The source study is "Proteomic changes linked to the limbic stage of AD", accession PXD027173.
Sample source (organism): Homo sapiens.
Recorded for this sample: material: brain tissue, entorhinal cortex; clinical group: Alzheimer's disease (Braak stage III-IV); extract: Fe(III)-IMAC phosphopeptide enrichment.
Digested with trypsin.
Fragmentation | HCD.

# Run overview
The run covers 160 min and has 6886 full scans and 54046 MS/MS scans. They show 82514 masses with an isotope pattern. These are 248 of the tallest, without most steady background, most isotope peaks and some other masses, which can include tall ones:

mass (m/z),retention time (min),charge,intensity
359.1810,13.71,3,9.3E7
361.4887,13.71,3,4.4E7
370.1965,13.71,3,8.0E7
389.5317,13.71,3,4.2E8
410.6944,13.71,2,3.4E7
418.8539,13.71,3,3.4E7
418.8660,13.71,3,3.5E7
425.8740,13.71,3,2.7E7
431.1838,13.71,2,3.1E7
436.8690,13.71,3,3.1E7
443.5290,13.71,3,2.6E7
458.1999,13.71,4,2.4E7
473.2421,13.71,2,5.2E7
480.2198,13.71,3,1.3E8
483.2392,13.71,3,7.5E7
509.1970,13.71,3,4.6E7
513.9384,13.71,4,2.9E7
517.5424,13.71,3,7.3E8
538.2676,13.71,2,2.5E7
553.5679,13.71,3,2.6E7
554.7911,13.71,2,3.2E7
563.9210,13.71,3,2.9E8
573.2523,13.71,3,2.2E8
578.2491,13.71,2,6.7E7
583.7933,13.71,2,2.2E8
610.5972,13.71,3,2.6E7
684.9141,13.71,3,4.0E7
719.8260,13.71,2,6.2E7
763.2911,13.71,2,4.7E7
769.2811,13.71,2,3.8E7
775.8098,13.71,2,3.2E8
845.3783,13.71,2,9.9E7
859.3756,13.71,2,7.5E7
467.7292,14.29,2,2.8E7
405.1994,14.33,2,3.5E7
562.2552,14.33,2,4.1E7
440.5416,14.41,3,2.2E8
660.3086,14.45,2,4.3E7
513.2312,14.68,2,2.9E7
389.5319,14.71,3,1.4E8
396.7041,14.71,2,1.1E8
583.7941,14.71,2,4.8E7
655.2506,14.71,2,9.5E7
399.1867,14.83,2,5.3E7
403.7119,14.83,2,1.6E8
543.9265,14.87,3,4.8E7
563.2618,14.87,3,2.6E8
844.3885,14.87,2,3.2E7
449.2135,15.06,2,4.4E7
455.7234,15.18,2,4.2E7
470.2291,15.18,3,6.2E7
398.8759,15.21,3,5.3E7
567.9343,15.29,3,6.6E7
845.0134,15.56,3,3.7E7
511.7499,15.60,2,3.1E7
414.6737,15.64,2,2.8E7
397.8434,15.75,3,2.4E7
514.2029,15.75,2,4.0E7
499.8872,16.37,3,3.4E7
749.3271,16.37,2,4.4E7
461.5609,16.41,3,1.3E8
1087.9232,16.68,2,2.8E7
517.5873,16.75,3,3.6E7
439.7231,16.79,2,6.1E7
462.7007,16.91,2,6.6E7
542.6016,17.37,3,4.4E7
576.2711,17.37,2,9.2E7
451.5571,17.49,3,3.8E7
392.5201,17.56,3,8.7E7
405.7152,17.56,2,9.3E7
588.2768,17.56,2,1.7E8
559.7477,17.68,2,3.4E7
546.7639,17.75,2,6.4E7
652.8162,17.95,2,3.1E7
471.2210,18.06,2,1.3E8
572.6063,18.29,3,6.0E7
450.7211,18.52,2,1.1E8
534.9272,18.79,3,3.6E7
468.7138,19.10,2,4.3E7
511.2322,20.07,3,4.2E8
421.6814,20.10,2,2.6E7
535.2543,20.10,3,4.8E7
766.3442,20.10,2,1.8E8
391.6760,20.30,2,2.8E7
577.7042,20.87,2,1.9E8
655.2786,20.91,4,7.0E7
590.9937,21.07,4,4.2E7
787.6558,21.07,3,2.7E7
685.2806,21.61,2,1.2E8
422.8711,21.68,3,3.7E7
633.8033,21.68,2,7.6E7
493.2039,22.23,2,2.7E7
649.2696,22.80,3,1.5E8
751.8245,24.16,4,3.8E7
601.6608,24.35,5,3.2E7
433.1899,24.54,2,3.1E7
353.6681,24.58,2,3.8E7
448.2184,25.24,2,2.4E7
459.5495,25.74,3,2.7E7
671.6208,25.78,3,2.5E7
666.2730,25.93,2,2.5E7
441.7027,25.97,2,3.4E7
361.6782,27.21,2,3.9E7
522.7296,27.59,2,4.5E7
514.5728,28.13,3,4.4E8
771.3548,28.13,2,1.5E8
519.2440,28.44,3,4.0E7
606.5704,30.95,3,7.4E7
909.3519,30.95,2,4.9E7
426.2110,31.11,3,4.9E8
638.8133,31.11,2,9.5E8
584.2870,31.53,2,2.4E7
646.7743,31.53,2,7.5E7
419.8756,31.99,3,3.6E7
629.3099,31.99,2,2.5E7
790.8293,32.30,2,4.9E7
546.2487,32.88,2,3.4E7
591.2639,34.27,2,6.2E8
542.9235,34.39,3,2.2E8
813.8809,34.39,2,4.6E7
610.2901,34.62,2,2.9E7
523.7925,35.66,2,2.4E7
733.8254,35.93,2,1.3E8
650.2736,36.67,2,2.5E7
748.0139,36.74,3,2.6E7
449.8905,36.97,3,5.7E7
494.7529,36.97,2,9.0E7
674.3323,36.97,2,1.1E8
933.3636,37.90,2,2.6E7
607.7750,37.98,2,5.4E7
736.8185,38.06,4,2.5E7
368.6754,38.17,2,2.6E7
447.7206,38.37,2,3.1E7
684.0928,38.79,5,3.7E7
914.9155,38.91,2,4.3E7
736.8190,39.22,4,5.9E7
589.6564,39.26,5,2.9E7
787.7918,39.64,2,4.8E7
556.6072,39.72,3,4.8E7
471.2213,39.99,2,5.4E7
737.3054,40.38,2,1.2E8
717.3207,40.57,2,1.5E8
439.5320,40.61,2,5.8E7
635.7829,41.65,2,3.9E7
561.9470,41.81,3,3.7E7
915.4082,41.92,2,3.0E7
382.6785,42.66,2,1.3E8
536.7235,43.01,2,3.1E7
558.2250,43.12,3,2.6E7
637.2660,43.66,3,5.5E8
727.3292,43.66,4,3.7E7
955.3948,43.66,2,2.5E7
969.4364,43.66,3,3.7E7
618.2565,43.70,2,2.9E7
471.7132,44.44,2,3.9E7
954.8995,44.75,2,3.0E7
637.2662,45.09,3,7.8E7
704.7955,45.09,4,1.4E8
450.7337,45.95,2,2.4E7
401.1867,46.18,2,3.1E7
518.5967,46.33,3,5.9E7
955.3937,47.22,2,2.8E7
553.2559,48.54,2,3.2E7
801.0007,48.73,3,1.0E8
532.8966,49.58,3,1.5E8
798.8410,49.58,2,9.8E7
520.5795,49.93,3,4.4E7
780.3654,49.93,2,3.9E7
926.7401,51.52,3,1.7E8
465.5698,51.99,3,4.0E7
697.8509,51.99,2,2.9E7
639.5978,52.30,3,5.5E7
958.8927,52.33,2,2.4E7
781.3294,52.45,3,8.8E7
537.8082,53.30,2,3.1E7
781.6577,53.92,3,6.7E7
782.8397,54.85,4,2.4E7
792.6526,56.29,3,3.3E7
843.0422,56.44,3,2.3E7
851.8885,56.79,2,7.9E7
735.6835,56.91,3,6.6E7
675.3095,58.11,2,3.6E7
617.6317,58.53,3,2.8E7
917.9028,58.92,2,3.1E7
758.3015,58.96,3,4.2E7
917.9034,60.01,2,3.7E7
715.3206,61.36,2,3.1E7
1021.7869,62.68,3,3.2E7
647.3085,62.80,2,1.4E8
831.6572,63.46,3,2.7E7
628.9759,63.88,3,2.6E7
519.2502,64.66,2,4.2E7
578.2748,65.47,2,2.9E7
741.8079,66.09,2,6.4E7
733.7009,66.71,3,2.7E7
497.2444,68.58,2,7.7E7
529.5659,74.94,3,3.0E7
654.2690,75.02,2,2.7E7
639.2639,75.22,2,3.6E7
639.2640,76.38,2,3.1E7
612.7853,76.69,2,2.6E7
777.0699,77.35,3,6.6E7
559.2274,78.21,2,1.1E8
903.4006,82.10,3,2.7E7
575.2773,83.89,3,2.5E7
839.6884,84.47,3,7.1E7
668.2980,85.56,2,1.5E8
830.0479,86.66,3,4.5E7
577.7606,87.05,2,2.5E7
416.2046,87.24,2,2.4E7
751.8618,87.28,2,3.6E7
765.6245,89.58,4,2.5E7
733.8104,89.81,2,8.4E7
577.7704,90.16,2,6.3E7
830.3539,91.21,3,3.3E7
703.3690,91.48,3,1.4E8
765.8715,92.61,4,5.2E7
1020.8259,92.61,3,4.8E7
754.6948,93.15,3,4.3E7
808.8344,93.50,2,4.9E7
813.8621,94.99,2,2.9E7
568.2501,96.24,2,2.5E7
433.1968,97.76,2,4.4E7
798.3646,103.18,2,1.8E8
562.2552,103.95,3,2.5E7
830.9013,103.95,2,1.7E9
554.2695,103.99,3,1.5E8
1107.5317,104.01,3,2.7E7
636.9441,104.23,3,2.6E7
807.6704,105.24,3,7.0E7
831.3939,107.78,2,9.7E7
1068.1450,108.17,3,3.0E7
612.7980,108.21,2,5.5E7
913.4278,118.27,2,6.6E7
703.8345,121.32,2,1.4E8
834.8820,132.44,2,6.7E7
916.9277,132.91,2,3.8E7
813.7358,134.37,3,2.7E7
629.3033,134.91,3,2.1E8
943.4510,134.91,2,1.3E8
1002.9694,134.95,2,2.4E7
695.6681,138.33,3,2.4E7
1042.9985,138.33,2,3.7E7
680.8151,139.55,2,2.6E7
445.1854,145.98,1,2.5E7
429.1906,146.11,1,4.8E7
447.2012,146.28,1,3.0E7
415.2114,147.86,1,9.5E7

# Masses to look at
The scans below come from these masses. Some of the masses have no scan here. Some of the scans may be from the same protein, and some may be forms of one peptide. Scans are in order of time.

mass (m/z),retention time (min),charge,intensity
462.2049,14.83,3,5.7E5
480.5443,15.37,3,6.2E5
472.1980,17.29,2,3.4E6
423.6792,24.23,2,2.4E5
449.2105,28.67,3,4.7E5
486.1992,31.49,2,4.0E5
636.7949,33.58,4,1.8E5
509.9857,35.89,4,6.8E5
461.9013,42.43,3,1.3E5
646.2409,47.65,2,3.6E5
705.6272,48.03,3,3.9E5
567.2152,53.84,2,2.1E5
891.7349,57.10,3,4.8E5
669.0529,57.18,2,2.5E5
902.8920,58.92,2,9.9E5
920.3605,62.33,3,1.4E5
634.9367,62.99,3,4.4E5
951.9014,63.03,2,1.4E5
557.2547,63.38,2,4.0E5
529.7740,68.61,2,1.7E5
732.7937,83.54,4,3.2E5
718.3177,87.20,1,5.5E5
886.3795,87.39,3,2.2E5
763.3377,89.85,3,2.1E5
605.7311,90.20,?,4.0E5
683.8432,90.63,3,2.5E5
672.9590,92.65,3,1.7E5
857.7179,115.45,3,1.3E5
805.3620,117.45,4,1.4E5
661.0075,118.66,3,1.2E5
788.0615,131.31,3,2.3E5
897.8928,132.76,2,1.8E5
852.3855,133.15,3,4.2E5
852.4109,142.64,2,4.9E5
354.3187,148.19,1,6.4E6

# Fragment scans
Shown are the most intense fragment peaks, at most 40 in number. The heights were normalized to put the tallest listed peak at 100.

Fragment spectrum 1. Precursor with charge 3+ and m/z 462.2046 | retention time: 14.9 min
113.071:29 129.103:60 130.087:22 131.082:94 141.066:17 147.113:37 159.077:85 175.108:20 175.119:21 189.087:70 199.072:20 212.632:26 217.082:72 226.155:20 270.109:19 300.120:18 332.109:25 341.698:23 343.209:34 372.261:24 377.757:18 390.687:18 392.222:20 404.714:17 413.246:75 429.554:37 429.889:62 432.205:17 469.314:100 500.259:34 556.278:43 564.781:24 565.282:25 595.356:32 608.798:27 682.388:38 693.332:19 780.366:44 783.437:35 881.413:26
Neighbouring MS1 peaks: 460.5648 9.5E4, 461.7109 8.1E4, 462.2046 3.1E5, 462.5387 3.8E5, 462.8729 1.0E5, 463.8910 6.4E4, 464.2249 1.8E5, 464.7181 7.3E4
What it could be:
1. ASEDTTSGS(ph)PPKK - very strong, 98%
Source protein: Apoptosis inhibitor 5 (API5, Q9BZZ5)
Fragment assignments: 129.103 y1-H2O | 130.087 y1-NH3 | 131.082 a2 | 141.066 b2-H2O | 147.113 y1 | 159.077 b2 | 189.087 TS internal | 199.072 SE-H2O internal | 217.082 SE internal | 226.155 PK internal | 270.109 b3-H2O | 332.109 SED internal | 341.698 y7-H3PO4++ | 372.261 y3 | 390.687 y7++ | 392.222 y8-H3PO4++ | 432.205 y8-H2O++ | 469.314 y4 | 500.259 y10-H3PO4++ | 564.781 y11-H3PO4++ | 565.282 y11-H3PO4++ 13C | 595.356 y6-H3PO4 | 682.388 y7-H3PO4 | 693.332 y6 | 780.366 y7 | 783.437 y8-H3PO4 | 881.413 y8

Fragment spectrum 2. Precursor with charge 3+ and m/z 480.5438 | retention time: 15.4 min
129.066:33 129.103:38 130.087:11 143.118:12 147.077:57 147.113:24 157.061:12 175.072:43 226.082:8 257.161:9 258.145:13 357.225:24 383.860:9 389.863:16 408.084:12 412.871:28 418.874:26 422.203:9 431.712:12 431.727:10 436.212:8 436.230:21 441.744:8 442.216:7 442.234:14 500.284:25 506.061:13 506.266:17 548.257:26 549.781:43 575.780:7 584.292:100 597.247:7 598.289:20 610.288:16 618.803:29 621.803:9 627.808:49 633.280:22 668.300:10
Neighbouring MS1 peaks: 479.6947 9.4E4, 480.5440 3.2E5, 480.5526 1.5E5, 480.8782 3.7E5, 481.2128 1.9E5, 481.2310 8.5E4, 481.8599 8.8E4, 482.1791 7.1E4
What it could be:
1. SSS(ph)SERPEPQQK - moderate, 80%
2. SSSS(ph)ERPEPQQK - very weak, 15%
These differ only in where the modification sits.
Source protein: SRSF protein kinase 2 (SRPK2, P78362)
Fragment assignments, taking the likeliest candidate: 129.103 y1-H2O | 130.087 y1-NH3 | 147.077 a2 | 147.113 y1 | 157.061 b2-H2O | 175.072 b2 | 257.161 y2-H2O | 258.145 y2-NH3 | 441.744 y7++ | 500.284 y4 | 506.266 y8++ | 549.781 y9++ | 584.292 y10-H3PO4++ | 627.808 y11-H3PO4++ | 633.280 y10++

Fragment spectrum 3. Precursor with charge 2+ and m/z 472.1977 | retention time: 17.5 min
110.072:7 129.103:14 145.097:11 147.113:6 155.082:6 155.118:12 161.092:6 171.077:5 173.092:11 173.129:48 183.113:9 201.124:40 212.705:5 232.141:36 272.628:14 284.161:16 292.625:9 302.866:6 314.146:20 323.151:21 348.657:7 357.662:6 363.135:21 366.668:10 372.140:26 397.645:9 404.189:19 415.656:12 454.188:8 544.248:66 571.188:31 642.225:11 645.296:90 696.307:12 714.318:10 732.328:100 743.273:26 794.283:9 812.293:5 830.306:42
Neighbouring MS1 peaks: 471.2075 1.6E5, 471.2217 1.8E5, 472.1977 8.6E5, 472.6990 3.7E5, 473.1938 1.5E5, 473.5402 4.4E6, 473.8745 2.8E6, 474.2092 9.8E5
What it could be:
1. ISTAS(ph)GDGR - very strong, 99%
Source protein: Guanine nucleotide-binding protein G(s) subunit alpha isoforms short (GNAS, P63092)
Fragment assignments: 145.097 TA-CO internal | 155.082 TA-H2O internal | 173.092 TA internal | 173.129 a2 | 183.113 b2-H2O | 201.124 b2 | 232.141 y2 | 272.628 y6-H3PO4++ | 284.161 b3-H2O | 323.151 y7-H3PO4++ | 363.135 y7-H2O++ | 366.668 y8-H3PO4++ | 372.140 y7++ | 404.189 y4 | 415.656 y8++ | 544.248 y6-H3PO4 | 571.188 y5 | 642.225 y6 | 645.296 y7-H3PO4 | 732.328 y8-H3PO4 | 743.273 y7 | 812.293 y8-H2O | 830.306 y8

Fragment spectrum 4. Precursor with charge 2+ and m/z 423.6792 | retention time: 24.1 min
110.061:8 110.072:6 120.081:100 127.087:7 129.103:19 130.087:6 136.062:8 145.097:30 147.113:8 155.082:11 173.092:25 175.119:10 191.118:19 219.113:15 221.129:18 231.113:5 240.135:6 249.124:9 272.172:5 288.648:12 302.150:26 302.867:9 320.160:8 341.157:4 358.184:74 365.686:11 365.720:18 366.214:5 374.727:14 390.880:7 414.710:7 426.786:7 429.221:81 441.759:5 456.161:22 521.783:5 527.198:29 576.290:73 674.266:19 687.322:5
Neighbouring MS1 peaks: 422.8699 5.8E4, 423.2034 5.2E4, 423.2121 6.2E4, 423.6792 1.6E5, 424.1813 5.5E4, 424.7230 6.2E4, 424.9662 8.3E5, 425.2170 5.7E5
What it could be:
1. ATFAGGS(ph)R - very strong, 98%
Source protein: Protein furry homolog (FRY, Q5TBA9)
Fragment assignments: 120.081 immonium F | 145.097 a2 | 155.082 b2-H2O | 173.092 b2 | 175.119 y1 | 191.118 FA-CO internal | 219.113 FA internal | 221.129 TF-CO internal | 231.113 TF-H2O internal | 249.124 TF internal | 288.648 y6-H3PO4++ | 302.150 b3-H2O | 320.160 b3 | 358.184 y4-H3PO4 | 429.221 y5-H3PO4 | 456.161 y4 | 527.198 y5 | 576.290 y6-H3PO4 | 674.266 y6

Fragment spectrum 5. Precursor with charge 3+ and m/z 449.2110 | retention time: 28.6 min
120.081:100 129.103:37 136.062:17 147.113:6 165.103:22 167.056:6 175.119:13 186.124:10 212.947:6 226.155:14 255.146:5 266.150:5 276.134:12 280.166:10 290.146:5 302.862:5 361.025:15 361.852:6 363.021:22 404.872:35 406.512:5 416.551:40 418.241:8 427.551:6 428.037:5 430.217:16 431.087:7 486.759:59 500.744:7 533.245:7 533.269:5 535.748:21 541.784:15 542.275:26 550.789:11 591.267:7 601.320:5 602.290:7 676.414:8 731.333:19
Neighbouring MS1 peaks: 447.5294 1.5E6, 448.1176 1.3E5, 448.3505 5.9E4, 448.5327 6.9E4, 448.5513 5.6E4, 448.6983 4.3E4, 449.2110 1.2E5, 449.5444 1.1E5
What it could be:
1. FQLKES(ph)DKDR - very strong, 99%
Source protein: Protein kinase C beta type (PRKCB, P05771)
Fragment assignments: 120.081 immonium F | 175.119 y1 | 276.134 b2 | 290.146 y2 | 416.551 p-H3PO4+++ | 418.241 y3 | 430.217 y7-H3PO4++ | 486.759 y8-H3PO4++ | 533.269 y4 | 535.748 y8++ | 550.789 y9-H3PO4++ | 591.267 y9-NH3++ | 602.290 y5-H3PO4 | 731.333 y6-H3PO4

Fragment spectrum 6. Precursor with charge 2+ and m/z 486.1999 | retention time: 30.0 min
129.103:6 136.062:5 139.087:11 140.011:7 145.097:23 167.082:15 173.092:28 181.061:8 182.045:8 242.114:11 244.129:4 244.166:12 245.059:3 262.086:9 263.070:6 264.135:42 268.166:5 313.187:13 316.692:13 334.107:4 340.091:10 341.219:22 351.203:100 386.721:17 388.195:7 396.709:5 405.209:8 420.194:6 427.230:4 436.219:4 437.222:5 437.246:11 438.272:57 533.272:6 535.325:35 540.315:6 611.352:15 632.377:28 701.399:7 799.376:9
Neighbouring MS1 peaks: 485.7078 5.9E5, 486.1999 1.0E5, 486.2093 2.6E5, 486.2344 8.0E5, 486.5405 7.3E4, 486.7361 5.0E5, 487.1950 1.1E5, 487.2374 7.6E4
What it could be: unknown

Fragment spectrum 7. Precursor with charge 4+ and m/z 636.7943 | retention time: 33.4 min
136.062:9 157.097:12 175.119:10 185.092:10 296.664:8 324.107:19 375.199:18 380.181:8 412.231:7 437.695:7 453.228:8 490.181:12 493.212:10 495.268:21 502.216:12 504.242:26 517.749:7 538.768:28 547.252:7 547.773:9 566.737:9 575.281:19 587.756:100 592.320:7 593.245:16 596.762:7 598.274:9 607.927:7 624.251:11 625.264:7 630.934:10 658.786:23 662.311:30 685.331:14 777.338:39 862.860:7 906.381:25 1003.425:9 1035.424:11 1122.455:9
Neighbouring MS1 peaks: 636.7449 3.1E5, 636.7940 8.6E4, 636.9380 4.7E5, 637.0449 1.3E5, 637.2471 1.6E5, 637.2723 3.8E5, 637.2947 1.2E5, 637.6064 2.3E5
What it could be:
1. KMRS(ph)PPGENPSPQGELPSPESSR - moderate, 70%
2. KMRSPPGENPS(ph)PQGELPSPESSR - very weak, 15%
These differ only in where the modification sits.
Source protein: Zinc finger protein 496 (ZNF496, Q96IT1)
Fragment assignments, taking the likeliest candidate: 175.119 y1 | 380.181 y7++ | 538.768 b10-H3PO4++ | 575.281 y5 | 587.756 b10++ | 662.311 y6 | 777.338 b6

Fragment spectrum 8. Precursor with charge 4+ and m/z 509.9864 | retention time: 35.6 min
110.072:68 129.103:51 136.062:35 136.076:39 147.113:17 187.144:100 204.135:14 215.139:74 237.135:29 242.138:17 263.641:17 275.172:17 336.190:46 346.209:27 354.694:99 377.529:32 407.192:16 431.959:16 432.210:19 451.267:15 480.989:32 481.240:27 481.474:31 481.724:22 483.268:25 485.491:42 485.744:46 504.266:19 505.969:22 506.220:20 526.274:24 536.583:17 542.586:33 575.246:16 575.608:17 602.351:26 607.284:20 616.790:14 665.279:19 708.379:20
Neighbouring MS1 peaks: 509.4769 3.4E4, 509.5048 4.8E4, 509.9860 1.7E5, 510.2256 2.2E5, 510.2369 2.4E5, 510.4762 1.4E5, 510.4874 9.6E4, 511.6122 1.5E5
What it could be:
1. TLVHSSS(ph)DGHIDPQHAAGK - weak, 40%
2. TLVHSS(ph)SDGHIDPQHAAGK - very weak, 30%
3. TLVHS(ph)SSDGHIDPQHAAGK - very weak, 25%
These differ only in where the modification sits.
Source protein: TGF-beta-activated kinase 1 and MAP3K7-binding protein 3 (TAB3, Q8N5C8)
Fragment assignments, taking the likeliest candidate: 110.072 immonium H | 129.103 y1-H2O | 147.113 y1 | 187.144 a2 | 204.135 y2 | 215.139 b2 | 237.135 VH internal | 242.138 y5++ | 275.172 y3 | 346.209 y4 | 354.694 y7++ | 377.529 y11+++ | 451.267 b4 | 483.268 y5 | 485.491 p-H3PO4++++ | 485.744 p-H3PO4++++ 13C | 575.246 y16+++ | 665.279 b12++ | 708.379 y7

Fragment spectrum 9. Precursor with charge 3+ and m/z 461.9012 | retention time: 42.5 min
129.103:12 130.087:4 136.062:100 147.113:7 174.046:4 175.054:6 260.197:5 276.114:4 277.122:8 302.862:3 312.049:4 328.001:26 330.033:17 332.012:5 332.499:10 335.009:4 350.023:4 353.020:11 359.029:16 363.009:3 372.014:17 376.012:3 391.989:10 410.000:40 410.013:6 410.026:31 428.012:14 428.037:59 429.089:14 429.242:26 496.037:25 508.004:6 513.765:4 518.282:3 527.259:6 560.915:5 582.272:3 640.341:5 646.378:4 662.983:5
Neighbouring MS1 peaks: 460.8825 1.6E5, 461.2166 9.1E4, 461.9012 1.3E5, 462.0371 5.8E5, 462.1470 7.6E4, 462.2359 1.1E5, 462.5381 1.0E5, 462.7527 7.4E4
What it could be:
1. RDSS(ph)VIKEEIK - weak, 55%
2. RDS(ph)SVIKEEIK - very weak, 30%
These differ only in where the modification sits.
Source protein: Homeobox-containing protein 1 (HMBOX1, Q6NT76)
Fragment assignments, taking the likeliest candidate: 129.103 y1-H2O | 130.087 y1-NH3 | 147.113 y1 | 260.197 y2 | 429.242 p-H3PO4+++ | 513.765 b9-H3PO4++ | 518.282 y4 | 527.259 b5-H3PO4 | 640.341 b6-H3PO4 | 646.378 y5

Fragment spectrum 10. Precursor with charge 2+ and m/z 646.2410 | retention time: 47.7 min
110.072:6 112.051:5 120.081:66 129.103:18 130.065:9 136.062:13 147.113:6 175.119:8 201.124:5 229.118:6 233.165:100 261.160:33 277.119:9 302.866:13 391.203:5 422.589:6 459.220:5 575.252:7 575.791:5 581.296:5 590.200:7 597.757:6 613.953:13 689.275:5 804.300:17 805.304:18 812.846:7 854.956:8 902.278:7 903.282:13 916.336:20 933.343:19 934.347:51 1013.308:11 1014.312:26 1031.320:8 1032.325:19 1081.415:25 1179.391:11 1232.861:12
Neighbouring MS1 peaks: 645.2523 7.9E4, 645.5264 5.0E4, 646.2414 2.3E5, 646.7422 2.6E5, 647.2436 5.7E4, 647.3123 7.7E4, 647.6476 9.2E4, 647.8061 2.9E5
What it could be:
1. LFEDDDS(ph)NEK - very strong, 99%
Source protein: 17S U2 SnRNP complex component HTATSF1 (HTATSF1, O43719)
Fragment assignments: 120.081 immonium F | 129.103 y1-H2O | 147.113 y1 | 233.165 a2 | 261.160 b2 | 277.119 FE internal | 459.220 y4-H3PO4 | 689.275 y6-H3PO4 | 804.300 b7-H3PO4 | 805.304 b7-H3PO4 13C | 902.278 b7 | 933.343 y8-H3PO4 | 1013.308 y8-H2O | 1014.312 y8-NH3 | 1031.320 y8

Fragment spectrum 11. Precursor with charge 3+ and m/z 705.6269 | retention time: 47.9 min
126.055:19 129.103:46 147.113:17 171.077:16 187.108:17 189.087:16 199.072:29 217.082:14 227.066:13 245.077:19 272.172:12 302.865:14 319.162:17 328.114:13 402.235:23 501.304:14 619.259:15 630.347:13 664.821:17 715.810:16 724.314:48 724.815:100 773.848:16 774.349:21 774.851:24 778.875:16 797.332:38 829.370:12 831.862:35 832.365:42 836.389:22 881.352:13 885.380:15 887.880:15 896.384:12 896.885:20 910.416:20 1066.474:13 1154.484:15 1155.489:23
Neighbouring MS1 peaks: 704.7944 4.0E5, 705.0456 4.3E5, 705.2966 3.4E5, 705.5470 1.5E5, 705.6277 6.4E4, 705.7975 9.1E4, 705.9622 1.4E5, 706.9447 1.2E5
What it could be:
1. ESEDDLNKES(ph)EEEVGPTK - strong, 90%
Source protein: 17S U2 SnRNP complex component HTATSF1 (HTATSF1, O43719)
Fragment assignments: 129.103 y1-H2O | 147.113 y1 | 189.087 a2 | 199.072 b2-H2O | 217.082 b2 | 328.114 b3-H2O | 402.235 y4 | 501.304 y5 | 630.347 y6 | 664.821 y12-H3PO4++ | 778.875 y14-H3PO4++ | 836.389 y15-H3PO4++ | 885.380 y15++

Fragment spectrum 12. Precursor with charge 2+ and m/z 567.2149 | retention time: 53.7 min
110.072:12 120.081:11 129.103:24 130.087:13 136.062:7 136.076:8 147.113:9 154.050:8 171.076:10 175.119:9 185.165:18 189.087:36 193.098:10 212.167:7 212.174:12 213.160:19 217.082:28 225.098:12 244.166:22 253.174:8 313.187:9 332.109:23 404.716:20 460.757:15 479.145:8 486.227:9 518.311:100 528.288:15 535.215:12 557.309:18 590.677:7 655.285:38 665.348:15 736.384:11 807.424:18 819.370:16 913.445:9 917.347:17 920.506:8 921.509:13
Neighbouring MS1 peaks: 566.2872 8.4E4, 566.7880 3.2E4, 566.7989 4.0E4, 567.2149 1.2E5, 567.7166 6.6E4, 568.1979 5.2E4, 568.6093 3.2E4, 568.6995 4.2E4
What it could be:
1. SEDM(ox)PFS(ph)PK - very strong, 99%
Source protein: TP53-binding protein 1 (TP53BP1, Q12888)
Fragment assignments: 120.081 immonium F | 129.103 y1-H2O | 130.087 y1-NH3 | 147.113 y1 | 189.087 a2 | 217.082 b2 | 244.166 y2 | 313.187 y3-H3PO4 | 332.109 b3 | 479.145 b4 | 535.215 p-CH4SO++ | 557.309 y5-H3PO4 | 655.285 y5 | 819.370 y7-H3PO4 | 917.347 y7

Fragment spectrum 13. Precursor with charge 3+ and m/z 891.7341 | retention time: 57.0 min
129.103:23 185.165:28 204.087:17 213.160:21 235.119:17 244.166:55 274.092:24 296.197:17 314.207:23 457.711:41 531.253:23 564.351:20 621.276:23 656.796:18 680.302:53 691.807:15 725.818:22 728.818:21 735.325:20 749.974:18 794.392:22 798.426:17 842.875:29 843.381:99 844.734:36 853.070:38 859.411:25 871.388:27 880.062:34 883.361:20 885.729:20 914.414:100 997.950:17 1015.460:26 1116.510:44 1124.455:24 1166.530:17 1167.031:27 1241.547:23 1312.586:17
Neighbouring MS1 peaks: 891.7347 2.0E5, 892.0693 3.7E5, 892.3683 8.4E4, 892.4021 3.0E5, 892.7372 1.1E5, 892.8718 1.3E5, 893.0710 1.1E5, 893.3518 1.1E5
What it could be:
1. IVTIHEC(cam)DSGEASSATTPHPATS(ph)PK - moderate, 80%
2. IVTIHEC(cam)DSGEASSATTPHPAT(ph)SPK - very weak, 5%
These differ only in where the modification sits.
Source protein: Voltage-dependent calcium channel beta subunit-associated regulatory protein (CBARP, Q8N350)
Fragment assignments, taking the likeliest candidate: 129.103 y1-H2O | 185.165 a2 | 213.160 b2 | 235.119 PH internal | 244.166 y2 | 296.197 b3-H2O | 314.207 b3 | 457.711 y8++ | 564.351 b5 | 621.276 b11++ | 656.796 b12++ | 680.302 y6 | 871.388 b17-H2O++ | 885.729 p-H2O+++ | 914.414 y8 | 1015.460 y9 | 1116.510 y10 | 1166.530 b23-H3PO4++ | 1167.031 b23-H3PO4++ 13C | 1241.547 b11 | 1312.586 b12

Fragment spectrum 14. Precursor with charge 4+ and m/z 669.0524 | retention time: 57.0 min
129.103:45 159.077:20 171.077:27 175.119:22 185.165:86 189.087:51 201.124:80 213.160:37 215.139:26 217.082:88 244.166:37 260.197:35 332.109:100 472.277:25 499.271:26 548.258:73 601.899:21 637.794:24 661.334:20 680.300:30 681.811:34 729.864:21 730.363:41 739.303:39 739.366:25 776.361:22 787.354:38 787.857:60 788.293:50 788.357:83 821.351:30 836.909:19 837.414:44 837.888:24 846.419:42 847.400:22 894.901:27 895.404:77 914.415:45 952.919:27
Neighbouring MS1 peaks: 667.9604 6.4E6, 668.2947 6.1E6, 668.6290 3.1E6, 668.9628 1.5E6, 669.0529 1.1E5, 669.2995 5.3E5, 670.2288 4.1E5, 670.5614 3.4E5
What it could be:
1. IVTIHEC(cam)DSGEASSATTPHPATS(ph)PK - weak, 50%
2. IVTIHEC(cam)DSGEASSATTPHPAT(ph)SPK - very weak, 10%
These differ only in where the modification sits.
Source protein: Voltage-dependent calcium channel beta subunit-associated regulatory protein (CBARP, Q8N350), if the peptide is right
Fragment assignments, taking the likeliest candidate: 129.103 y1-H2O | 185.165 a2 | 213.160 b2 | 244.166 y2 | 637.794 y12++ | 680.300 y6 | 914.415 y8

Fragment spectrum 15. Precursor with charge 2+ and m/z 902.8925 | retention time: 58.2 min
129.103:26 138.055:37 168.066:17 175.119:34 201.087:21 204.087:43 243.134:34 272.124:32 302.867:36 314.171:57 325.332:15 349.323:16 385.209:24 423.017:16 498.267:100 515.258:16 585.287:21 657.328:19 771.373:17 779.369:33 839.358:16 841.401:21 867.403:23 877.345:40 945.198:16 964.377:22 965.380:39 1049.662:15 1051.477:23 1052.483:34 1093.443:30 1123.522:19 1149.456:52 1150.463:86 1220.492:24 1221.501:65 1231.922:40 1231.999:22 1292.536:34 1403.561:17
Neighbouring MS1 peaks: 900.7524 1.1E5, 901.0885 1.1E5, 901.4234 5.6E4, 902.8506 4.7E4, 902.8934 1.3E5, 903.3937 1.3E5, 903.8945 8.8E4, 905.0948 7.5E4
What it could be:
1. LEAAEAAGGASPDS(ph)PPER - very strong, 99%
Source protein: Voltage-dependent calcium channel beta subunit-associated regulatory protein (CBARP, Q8N350)
Fragment assignments: 175.119 y1 | 201.087 EA internal | 243.134 b2 | 272.124 EAA internal | 314.171 b3 | 385.209 b4 | 498.267 y4 | 585.287 b6 | 779.369 y7-H3PO4 | 841.401 b10 | 877.345 y7 | 964.377 y8 | 1051.477 y11-H3PO4 | 1149.456 y11 | 1220.492 y12

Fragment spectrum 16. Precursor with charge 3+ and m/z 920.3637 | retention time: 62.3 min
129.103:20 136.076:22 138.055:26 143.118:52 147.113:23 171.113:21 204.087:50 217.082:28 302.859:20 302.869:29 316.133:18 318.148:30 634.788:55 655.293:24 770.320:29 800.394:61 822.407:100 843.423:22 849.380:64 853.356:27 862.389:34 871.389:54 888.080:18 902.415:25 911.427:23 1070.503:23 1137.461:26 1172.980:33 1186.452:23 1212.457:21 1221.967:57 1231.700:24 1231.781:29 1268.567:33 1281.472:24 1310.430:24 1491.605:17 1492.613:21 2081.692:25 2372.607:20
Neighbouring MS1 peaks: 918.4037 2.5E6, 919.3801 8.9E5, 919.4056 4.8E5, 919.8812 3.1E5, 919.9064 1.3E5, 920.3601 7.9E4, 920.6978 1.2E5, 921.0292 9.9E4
What it could be:
1. GLM(ox)AGGRPEGQYSEDEDT(ph)DTDEYK - strong, 85%
Source protein: Chaperone Ric-8A (RIC8A, Q9NPQ8)
Fragment assignments: 129.103 y1-H2O | 136.076 immonium Y | 143.118 a2 | 147.113 y1 | 171.113 b2 | 318.148 b3 | 655.293 y5 | 770.320 y6 | 853.356 y7-H3PO4 | 1070.503 b11 | 1212.457 y10-H3PO4 | 1310.430 y10

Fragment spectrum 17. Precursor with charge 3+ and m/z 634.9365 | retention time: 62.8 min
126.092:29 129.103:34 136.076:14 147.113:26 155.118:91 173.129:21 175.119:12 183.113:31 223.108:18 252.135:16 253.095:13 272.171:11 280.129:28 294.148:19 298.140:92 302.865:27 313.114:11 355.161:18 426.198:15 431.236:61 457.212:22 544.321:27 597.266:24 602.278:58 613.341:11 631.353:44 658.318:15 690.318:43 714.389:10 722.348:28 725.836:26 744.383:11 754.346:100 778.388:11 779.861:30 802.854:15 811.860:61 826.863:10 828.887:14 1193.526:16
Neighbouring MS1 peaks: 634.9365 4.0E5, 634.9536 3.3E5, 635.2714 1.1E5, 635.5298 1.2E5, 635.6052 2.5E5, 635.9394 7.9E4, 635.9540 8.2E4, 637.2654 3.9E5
What it could be:
1. S(ph)LDGASVNENHEIYM(ox)K - very strong, 99%
Source protein: Isoform 4 of Band 4.1-like protein 3 (EPB41L3, Q9Y2J2-4) (or a close relative)
Fragment assignments: 129.103 y1-H2O | 136.076 immonium Y | 147.113 y1 | 183.113 b2-H3PO4 | 253.095 a2 | 294.148 y2 | 298.140 b3-H3PO4 | 355.161 b4-H3PO4 | 426.198 b5-H3PO4 | 457.212 y3 | 597.266 y9++ | 602.278 p-H3PO4+++ | 658.318 y11-CH4SO++ | 690.318 y11++ | 722.348 y13-CH4SO++ | 725.836 y12++ | 754.346 y13++ | 779.861 y14-CH4SO++ | 802.854 y14-H2O++ | 811.860 y14++ | 1193.526 y9

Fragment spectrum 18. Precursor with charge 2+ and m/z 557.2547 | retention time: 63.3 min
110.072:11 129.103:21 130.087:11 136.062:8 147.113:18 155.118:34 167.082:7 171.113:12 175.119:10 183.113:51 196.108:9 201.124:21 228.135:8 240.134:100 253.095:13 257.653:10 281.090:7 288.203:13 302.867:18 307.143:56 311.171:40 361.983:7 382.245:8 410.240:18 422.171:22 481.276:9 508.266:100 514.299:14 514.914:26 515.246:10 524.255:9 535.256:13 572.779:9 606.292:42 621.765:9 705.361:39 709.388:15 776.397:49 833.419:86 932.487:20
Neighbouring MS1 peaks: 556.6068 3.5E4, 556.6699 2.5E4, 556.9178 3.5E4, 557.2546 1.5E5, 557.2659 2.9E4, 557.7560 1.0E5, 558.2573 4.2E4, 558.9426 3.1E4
What it could be:
1. T(ph)VGAVALDC(cam)K - very strong, 99%
Source protein: Isoaspartyl peptidase/L-asparaginase (ASRGL1, Q7L266)
Fragment assignments: 129.103 y1-H2O | 130.087 y1-NH3 | 147.113 y1 | 171.113 AV internal | 183.113 b2-H3PO4 | 228.135 VGA internal | 240.134 b3-H3PO4 | 253.095 a2 | 281.090 b2 | 307.143 y2 | 311.171 b4-H3PO4 | 410.240 b5-H3PO4 | 422.171 y3 | 481.276 b6-H3PO4 | 508.266 p-H3PO4++ | 535.256 y4 | 606.292 y5 | 705.361 y6 | 709.388 b8-H3PO4 | 776.397 y7 | 833.419 y8 | 932.487 y9

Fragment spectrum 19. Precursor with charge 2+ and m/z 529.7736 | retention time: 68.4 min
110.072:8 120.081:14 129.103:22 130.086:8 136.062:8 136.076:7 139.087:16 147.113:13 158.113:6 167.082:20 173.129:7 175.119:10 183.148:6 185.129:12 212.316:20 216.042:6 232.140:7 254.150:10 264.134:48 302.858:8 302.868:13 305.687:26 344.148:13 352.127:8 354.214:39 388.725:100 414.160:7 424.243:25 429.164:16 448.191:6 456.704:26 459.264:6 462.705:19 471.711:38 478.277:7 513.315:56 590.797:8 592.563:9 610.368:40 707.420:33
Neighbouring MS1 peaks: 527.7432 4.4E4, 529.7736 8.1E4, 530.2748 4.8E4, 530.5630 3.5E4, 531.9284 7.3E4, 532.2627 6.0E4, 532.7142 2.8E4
What it could be:
1. LAS(ph)PPPALGR - very strong, 99%
Source protein: Voltage-dependent calcium channel beta subunit-associated regulatory protein (CBARP, Q8N350)
Fragment assignments: 175.119 y1 | 185.129 b2 | 232.140 y2 | 254.150 b3-H3PO4 | 305.687 y6++ | 352.127 b3 | 354.214 y7++ | 388.725 y8-H3PO4++ | 424.243 y9-H3PO4++ | 513.315 y5 | 610.368 y6 | 707.420 y7

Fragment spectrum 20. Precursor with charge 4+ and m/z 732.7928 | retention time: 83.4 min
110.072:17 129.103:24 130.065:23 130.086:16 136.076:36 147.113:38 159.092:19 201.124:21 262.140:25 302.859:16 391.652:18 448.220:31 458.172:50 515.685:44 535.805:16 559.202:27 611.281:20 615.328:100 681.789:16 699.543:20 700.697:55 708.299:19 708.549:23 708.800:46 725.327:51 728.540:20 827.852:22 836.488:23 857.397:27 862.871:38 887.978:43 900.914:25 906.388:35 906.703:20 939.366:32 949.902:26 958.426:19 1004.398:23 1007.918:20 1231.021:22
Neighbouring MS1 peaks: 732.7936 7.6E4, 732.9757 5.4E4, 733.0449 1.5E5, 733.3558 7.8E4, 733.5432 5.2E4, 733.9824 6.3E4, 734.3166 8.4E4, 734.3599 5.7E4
What it could be:
1. IGHHS(ph)TSDDSSAYRS(ph)VDEVNYWDK - weak, 45%
2. IGHHSTS(ph)DDSSAYRS(ph)VDEVNYWDK - very weak, 20%
3. IGHHST(ph)SDDSSAYRS(ph)VDEVNYWDK - very weak, 20%
These differ only in where the modification sits.
Source protein: 2-oxoisovalerate dehydrogenase subunit alpha, mitochondrial (BCKDHA, P12694)
Fragment assignments, taking the likeliest candidate: 110.072 immonium H | 129.103 y1-H2O | 130.086 y1-NH3 | 136.076 immonium Y | 147.113 y1 | 159.092 immonium W | 262.140 y2 | 391.652 b7-H2O++ | 448.220 y3 | 458.172 b8++ | 515.685 b9++ | 559.202 b10++ | 611.281 y4 | 708.299 p-H3PO4++++ | 708.549 p-H3PO4++++ 13C | 708.800 p-H3PO4++++ 13C2 | 725.327 y5 | 728.540 p-NH3++++ | 857.397 y14-H3PO4++ | 862.871 y13++ | 900.914 y15-H3PO4++ | 906.388 y14++ | 949.902 y15++ | 958.426 y16-H3PO4++

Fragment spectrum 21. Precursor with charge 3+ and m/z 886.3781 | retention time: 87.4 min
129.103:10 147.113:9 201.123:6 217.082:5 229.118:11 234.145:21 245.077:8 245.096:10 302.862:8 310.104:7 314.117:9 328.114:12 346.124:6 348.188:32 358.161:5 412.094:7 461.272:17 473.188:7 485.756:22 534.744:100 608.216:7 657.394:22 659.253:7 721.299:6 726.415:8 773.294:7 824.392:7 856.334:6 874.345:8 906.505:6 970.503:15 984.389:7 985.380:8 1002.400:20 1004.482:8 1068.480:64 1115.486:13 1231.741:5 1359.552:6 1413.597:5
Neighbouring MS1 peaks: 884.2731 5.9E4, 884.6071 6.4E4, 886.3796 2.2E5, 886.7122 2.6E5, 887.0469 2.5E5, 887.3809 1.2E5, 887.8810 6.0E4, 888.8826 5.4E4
What it could be:
1. IDEDGENTQIEDTEPM(ox)S(ph)PVLNSK - very strong, 99%
Source protein: TP53-binding protein 1 (TP53BP1, Q12888)
Fragment assignments: 129.103 y1-H2O | 147.113 y1 | 201.123 a2 | 217.082 DT internal | 229.118 b2 | 234.145 y2 | 245.077 DE internal | 245.096 PM(ox) internal | 328.114 EDT-H2O internal | 346.124 EDT internal | 348.188 y3 | 358.161 b3 | 412.094 PM(ox)S(ph) internal | 461.272 y4 | 473.188 b4 | 485.756 y9-H3PO4++ | 534.744 y9++ | 608.216 PM(ox)S(ph)PV internal | 657.394 y6 | 659.253 b6 | 721.299 PM(ox)S(ph)PVL internal | 726.415 y7-H3PO4 | 773.294 b7 | 824.392 y7 | 856.334 b8-H2O | 874.345 b8 | 970.503 y9-H3PO4 | 984.389 b9-H2O | 985.380 b9-NH3 | 1002.400 b9 | 1004.482 y9-CH4SO | 1068.480 y9 | 1115.486 b10 | 1359.552 b12 | 1413.597 y12

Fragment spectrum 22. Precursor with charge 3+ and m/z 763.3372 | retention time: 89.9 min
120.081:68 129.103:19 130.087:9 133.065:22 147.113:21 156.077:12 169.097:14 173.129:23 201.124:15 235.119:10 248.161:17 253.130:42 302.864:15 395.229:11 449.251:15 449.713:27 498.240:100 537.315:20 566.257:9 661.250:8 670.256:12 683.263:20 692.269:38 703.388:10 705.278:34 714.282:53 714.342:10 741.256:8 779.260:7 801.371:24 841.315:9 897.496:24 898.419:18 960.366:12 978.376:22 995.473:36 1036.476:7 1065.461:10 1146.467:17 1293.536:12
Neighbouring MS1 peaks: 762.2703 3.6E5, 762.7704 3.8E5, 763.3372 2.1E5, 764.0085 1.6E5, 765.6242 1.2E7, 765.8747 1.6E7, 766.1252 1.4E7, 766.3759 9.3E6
What it could be:
1. SGDSSGSGSGGAAPAFPPPS(ph)PPAPR - strong, 90%
Source protein: Voltage-dependent calcium channel beta subunit-associated regulatory protein (CBARP, Q8N350)
Fragment assignments: 120.081 immonium F | 169.097 AP internal | 449.251 y9-H3PO4++ | 449.713 y8++ | 498.240 y9++ | 537.315 y5 | 703.388 y7-H3PO4 | 801.371 y7 | 897.496 y9-H3PO4 | 898.419 y8 | 960.366 b13-H2O | 978.376 b13 | 995.473 y9 | 1146.467 b15 | 1293.536 b16

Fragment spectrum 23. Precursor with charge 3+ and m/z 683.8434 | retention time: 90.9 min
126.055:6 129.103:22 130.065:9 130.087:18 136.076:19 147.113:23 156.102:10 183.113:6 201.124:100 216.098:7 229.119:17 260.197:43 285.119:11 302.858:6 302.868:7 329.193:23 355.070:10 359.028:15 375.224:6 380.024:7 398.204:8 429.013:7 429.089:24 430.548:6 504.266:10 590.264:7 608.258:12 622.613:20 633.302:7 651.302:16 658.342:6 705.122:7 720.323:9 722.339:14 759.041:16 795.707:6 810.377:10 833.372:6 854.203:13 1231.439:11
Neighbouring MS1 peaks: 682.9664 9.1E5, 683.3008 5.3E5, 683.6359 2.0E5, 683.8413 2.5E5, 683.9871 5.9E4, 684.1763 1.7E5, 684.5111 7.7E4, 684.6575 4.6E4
What it could be: unidentified

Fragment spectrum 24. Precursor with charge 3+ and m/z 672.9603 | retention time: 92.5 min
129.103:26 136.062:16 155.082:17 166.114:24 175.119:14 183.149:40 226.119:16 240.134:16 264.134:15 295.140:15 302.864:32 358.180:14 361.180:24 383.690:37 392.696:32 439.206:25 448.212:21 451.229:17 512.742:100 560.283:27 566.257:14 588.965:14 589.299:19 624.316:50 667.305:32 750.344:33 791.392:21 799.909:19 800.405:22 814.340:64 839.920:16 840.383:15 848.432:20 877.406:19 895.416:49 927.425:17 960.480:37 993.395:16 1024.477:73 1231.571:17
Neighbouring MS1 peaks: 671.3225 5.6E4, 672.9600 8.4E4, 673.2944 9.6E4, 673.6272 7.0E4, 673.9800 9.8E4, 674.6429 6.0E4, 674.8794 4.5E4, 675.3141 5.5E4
What it could be:
1. EKDDLS(ph)PQPLM(ox)TDFER - strong, 90%
Source protein: Intermembrane lipid transfer protein VPS13D (VPS13D, Q5THJ4)
Fragment assignments: 175.119 y1 | 226.119 y3++ | 240.134 b2-H2O | 358.180 PLM(ox) internal | 448.212 b8-H3PO4++ | 451.229 y3 | 512.742 y8++ | 566.257 y4 | 667.305 y5 | 750.344 y6-CH4SO | 814.340 y6 | 895.416 b8-H3PO4 | 927.425 y7 | 960.480 y8-CH4SO | 993.395 b8 | 1024.477 y8 | 1231.571 y10-H2O

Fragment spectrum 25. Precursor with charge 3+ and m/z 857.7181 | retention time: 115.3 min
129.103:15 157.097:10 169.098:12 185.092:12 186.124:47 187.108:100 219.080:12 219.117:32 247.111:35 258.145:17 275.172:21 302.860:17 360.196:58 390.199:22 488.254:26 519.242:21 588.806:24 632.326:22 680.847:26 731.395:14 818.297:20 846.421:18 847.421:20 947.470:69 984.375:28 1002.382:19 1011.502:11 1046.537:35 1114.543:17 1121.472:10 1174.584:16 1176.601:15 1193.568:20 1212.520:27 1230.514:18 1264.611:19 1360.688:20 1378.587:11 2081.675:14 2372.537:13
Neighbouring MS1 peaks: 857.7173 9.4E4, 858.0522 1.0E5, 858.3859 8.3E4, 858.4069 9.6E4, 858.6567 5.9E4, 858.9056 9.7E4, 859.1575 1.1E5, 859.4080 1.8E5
What it could be:
1. M(ox)VIQGPSS(ph)PQGEAM(ox)VTDVLEDQK - moderate, 75%
2. M(ox)VIQGPS(ph)SPQGEAM(ox)VTDVLEDQK - very weak, 25%
These differ only in where the modification sits.
Source protein: TP53-binding protein 1 (TP53BP1, Q12888)
Fragment assignments, taking the likeliest candidate: 129.103 y1-H2O | 157.097 PS-CO internal | 185.092 PS internal | 219.080 AM(ox) internal | 219.117 a2 | 247.111 b2 | 258.145 y2-NH3 | 275.172 y2 | 360.196 b3 | 390.199 y3 | 488.254 b4 | 519.242 y4 | 632.326 y5 | 731.395 y6 | 846.421 y7 | 947.470 y8 | 1046.537 y9 | 1121.472 b10 | 1193.568 y10 | 1264.611 y11

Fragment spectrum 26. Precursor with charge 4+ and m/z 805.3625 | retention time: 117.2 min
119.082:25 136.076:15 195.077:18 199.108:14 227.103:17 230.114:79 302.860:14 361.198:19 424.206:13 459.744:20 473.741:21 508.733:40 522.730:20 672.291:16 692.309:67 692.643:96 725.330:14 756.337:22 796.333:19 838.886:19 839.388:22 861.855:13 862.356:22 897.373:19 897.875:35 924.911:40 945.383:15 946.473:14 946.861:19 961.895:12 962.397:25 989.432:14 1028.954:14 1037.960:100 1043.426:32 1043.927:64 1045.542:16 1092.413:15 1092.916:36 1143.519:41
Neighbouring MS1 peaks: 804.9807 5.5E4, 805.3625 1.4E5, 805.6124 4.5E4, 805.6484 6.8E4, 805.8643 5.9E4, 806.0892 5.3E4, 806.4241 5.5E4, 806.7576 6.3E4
What it could be:
1. AALSHSGS(ph)PGVVPEGN(deam)GTFLDDTHNVSEWR as its M+1 isotope - strong, 90%
Source protein: Intermembrane lipid transfer protein VPS13D (VPS13D, Q5THJ4)
Fragment assignments: 361.198 y2 | 424.206 b10-H3PO4++ | 473.741 b11-H3PO4++ | 522.730 b11++ | 692.309 y18+++ | 692.643 y18+++ 13C | 725.330 y19+++ | 838.886 y14++ | 839.388 y14++ 13C | 924.911 y16++ | 945.383 b10 | 946.473 b11-H3PO4 | 989.432 y17++ | 1028.954 b21-H2O++ | 1037.960 b21++ | 1045.542 b12-H3PO4 | 1143.519 b12

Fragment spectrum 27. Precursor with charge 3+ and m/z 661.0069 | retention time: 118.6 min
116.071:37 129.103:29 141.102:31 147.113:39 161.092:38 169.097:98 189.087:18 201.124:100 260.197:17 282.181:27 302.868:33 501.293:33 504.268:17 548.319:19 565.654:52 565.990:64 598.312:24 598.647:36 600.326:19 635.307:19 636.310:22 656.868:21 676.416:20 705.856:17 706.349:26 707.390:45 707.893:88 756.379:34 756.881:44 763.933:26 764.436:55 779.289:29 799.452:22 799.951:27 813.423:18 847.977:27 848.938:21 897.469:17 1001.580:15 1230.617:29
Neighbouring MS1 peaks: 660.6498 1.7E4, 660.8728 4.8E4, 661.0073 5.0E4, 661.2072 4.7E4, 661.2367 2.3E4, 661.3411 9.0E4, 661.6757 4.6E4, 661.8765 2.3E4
What it could be:
1. STPAITLES(ph)PDIKYPLR - very strong, 99%
Source protein: NADH-cytochrome b5 reductase 3 (CYB5R3, P00387)
Fragment assignments: 161.092 a2 | 189.087 b2 | 282.181 PAI internal | 501.293 y8++ | 548.319 y4 | 598.312 y15+++ | 598.647 y15+++ 13C | 600.326 y10-H3PO4++ | 656.868 y11-H3PO4++ | 676.416 y5 | 705.856 y11++ | 707.390 y12-H3PO4++ | 756.379 y12++ | 756.881 y12++ 13C | 763.933 y13-H3PO4++ | 799.452 y14-H3PO4++ | 799.951 y14-H3PO4++ 13C | 847.977 y15-H3PO4++ | 1001.580 y8

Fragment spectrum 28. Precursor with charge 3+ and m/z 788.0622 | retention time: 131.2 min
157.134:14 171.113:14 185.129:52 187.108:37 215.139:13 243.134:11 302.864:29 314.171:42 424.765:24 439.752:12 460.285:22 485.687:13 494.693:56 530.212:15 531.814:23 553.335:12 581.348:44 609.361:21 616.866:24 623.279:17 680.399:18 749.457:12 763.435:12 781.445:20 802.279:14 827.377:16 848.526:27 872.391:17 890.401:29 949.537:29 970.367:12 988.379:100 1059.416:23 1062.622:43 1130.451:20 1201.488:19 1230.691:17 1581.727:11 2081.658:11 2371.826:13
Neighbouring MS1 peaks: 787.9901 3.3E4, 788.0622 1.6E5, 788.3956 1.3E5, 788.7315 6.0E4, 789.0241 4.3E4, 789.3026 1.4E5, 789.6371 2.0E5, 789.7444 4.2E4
What it could be:
1. LAEPVVATPALVAAAPTS(ph)PDHSPA - strong, 95%
Source protein: Voltage-dependent calcium channel beta subunit-associated regulatory protein (CBARP, Q8N350)
Fragment assignments: 157.134 a2 | 171.113 VA internal | 185.129 b2 | 187.108 y2 | 314.171 b3 | 485.687 y9-H2O++ | 494.693 y9++ | 530.212 y10++ | 609.361 b6 | 623.279 y6 | 680.399 b7 | 763.435 b8-H2O | 781.445 b8 | 890.401 y9-H3PO4 | 949.537 b10 | 970.367 y9-H2O | 988.379 y9 | 1059.416 y10 | 1062.622 b11 | 1130.451 y11 | 1201.488 y12 | 1581.727 y16

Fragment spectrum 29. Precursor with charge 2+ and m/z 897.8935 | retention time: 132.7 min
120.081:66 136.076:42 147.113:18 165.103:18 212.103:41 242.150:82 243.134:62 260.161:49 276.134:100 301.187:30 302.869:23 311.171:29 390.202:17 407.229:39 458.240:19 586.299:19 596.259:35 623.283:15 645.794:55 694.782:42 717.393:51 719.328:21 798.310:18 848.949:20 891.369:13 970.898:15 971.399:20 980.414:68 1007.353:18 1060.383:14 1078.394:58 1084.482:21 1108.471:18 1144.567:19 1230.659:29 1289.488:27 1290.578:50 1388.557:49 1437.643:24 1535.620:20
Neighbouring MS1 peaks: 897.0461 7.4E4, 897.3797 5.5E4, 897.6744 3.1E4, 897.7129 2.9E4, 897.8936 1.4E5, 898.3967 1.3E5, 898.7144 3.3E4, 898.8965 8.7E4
What it could be:
1. S(ph)LPSHM(ox)EEAPNVFQL - weak, 45%
2. SLPS(ph)HM(ox)EEAPNVFQL - weak, 45%
These differ only in where the modification sits.
Source protein: Intermembrane lipid transfer protein VPS13D (VPS13D, Q5THJ4)
Fragment assignments, taking the likeliest candidate: 120.081 immonium F | 212.103 PN internal | 242.150 y2-H2O | 243.134 y2-NH3 | 260.161 y2 | 276.134 FQ internal | 311.171 PNV internal | 390.202 y3-NH3 | 407.229 y3 | 458.240 PNVF internal | 586.299 PNVFQ internal | 596.259 b11-H3PO4++ | 645.794 b12-H3PO4++ | 694.782 b12++ | 717.393 y6 | 719.328 b13-H3PO4++ | 980.414 b9-H3PO4 | 1007.353 b8 | 1060.383 b9-H2O | 1078.394 b9 | 1289.488 b11 | 1290.578 b12-H3PO4 | 1388.557 b12 | 1437.643 b13-H3PO4 | 1535.620 b13

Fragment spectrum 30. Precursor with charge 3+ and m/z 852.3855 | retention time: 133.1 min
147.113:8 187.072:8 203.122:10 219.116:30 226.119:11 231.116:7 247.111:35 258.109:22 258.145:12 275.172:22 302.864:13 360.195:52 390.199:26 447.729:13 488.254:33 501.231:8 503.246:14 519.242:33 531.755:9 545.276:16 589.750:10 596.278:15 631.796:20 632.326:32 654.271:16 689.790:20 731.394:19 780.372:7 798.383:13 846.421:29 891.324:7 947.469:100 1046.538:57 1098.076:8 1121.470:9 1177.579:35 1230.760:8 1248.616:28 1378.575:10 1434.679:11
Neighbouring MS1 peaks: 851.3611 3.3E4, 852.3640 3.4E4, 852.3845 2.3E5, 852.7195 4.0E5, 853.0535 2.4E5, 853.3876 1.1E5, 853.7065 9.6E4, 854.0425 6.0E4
What it could be:
1. M(ox)VIQGPSS(ph)PQGEAMVTDVLEDQK - moderate, 75%
2. M(ox)VIQGPS(ph)SPQGEAMVTDVLEDQK - very weak, 25%
These differ only in where the modification sits.
Source protein: TP53-binding protein 1 (TP53BP1, Q12888)
Fragment assignments, taking the likeliest candidate: 147.113 y1 | 187.072 GE internal | 203.122 MV-CO internal | 219.116 a2 | 226.119 PQ internal | 231.116 MV internal | 247.111 b2 | 258.109 GEA internal | 258.145 y2-NH3 | 275.172 y2 | 360.195 b3 | 390.199 y3 | 488.254 b4 | 501.231 y4-H2O | 519.242 y4 | 545.276 b5 | 632.326 y5 | 731.394 y6 | 798.383 b8-H3PO4 | 846.421 y7 | 947.469 y8 | 1046.538 y9 | 1121.470 b10 | 1177.579 y10 | 1248.616 y11 | 1378.575 b13 | 1434.679 y13

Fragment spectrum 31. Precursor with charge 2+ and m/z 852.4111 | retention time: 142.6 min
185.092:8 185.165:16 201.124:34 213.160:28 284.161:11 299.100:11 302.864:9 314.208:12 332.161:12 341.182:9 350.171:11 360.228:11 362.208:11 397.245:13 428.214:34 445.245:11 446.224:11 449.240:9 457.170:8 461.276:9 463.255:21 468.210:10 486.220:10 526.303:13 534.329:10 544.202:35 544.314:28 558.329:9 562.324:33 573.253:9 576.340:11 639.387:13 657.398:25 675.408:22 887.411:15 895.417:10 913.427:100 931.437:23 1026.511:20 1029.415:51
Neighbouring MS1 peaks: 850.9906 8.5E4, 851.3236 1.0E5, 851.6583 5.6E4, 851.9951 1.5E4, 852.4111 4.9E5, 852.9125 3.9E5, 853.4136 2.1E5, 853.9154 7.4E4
What it could be:
1. VLTTFLPDSSVSGTS(ph)L - strong, 90%
Source protein: Protein furry homolog (FRY, Q5TBA9)
Fragment assignments: 185.165 a2 | 201.124 y2-H3PO4 | 213.160 b2 | 299.100 y2 | 314.208 b3 | 332.161 TTF-H2O internal | 350.171 TTF internal | 362.208 TFL internal | 397.245 b4-H2O | 446.224 y5-H3PO4 | 457.170 y4 | 463.255 LTTF internal | 486.220 PDSSV internal | 534.329 a5 | 544.202 y5 | 544.314 b5-H2O | 562.324 b5 | 573.253 PDSSVS internal | 657.398 b6-H2O | 675.408 b6 | 931.437 y10-H3PO4 | 1029.415 y10

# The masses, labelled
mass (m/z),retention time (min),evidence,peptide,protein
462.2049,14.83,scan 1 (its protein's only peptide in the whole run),ASEDTTSGS(ph)PPKK,API5 (rests on one peptide)
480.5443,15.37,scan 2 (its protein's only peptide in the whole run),SSS(ph)SERPEPQQK (site uncertain),SRPK2 (rests on one peptide)
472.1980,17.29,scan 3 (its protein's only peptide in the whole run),ISTAS(ph)GDGR,GNAS (rests on one peptide)
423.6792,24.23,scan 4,ATFAGGS(ph)R,FRY
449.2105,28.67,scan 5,FQLKES(ph)DKDR,PRKCB
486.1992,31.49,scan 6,no label,-
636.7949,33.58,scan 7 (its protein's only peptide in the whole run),KMRS(ph)PPGENPSPQGELPSPESSR (site uncertain),ZNF496 (rests on one peptide)
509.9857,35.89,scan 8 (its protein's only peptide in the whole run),TLVHSSS(ph)DGHIDPQHAAGK (site uncertain),TAB3 (rests on one peptide)
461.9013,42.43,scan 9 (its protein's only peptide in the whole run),RDSS(ph)VIKEEIK (site uncertain),HMBOX1 (rests on one peptide)
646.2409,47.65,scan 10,LFEDDDS(ph)NEK,HTATSF1
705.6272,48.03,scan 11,ESEDDLNKES(ph)EEEVGPTK,HTATSF1
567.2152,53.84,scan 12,SEDM(ox)PFS(ph)PK,TP53BP1
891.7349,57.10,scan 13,IVTIHEC(cam)DSGEASSATTPHPATS(ph)PK (site uncertain),CBARP
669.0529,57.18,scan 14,IVTIHEC(cam)DSGEASSATTPHPATS(ph)PK (only a guess),"CBARP, if the peptide is right"
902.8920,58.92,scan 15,LEAAEAAGGASPDS(ph)PPER,CBARP
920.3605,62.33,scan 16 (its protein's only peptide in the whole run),GLM(ox)AGGRPEGQYSEDEDT(ph)DTDEYK,RIC8A (rests on one peptide)
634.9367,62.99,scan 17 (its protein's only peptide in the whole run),S(ph)LDGASVNENHEIYM(ox)K,EPB41L3 (or a close relative) (rests on one peptide)
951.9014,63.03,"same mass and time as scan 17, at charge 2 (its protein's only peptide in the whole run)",S(ph)LDGASVNENHEIYM(ox)K,EPB41L3 (or a close relative) (rests on one peptide)
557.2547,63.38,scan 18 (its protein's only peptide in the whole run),T(ph)VGAVALDC(cam)K,ASRGL1 (rests on one peptide)
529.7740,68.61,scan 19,LAS(ph)PPPALGR,CBARP
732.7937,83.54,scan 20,IGHHS(ph)TSDDSSAYRS(ph)VDEVNYWDK (site uncertain),BCKDHA
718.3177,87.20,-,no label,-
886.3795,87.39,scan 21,IDEDGENTQIEDTEPM(ox)S(ph)PVLNSK,TP53BP1
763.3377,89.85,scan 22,SGDSSGSGSGGAAPAFPPPS(ph)PPAPR,CBARP
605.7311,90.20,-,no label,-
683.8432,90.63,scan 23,no label,-
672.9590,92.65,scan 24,EKDDLS(ph)PQPLM(ox)TDFER,VPS13D
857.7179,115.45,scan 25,M(ox)VIQGPSS(ph)PQGEAM(ox)VTDVLEDQK (site uncertain),TP53BP1
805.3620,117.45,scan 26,AALSHSGS(ph)PGVVPEGN(deam)GTFLDDTHNVSEWR as its M+1 isotope,VPS13D
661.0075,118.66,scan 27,STPAITLES(ph)PDIKYPLR,CYB5R3
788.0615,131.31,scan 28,LAEPVVATPALVAAAPTS(ph)PDHSPA,CBARP
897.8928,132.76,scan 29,S(ph)LPSHM(ox)EEAPNVFQL (site uncertain),VPS13D
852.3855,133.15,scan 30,M(ox)VIQGPSS(ph)PQGEAMVTDVLEDQK (site uncertain),TP53BP1
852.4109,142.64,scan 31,VLTTFLPDSSVSGTS(ph)L,FRY
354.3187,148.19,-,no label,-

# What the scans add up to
- Scans 4 and 31: 2 peptides of Protein furry homolog (FRY, Q5TBA9). These scans cover residues 2802-2809 and 2998-3013 of its 3013 residues.
- Scans 10 and 11: 2 peptides of 17S U2 SnRNP complex component HTATSF1 (HTATSF1, O43719). These scans cover residues 520-537 and 696-705 of its 755 residues.
- Scans 12, 21, 25 and 30: 3 peptides of TP53-binding protein 1 (TP53BP1, Q12888). These scans cover residues 259-267, 536-558 and 1107-1129 of its 1972 residues.
- Scans 13, 15, 19, 22 and 28: 5 peptides of Voltage-dependent calcium channel beta subunit-associated regulatory protein (CBARP, Q8N350). These scans cover residues 178-202, 376-403, 465-489 and 682-705 of its 705 residues. Scan 14 may belong here too.
- Scans 24, 26 and 29: 3 peptides of Intermembrane lipid transfer protein VPS13D (VPS13D, Q5THJ4). These scans cover residues 1133-1148, 1724-1738 and 2912-2941 of its 4388 residues.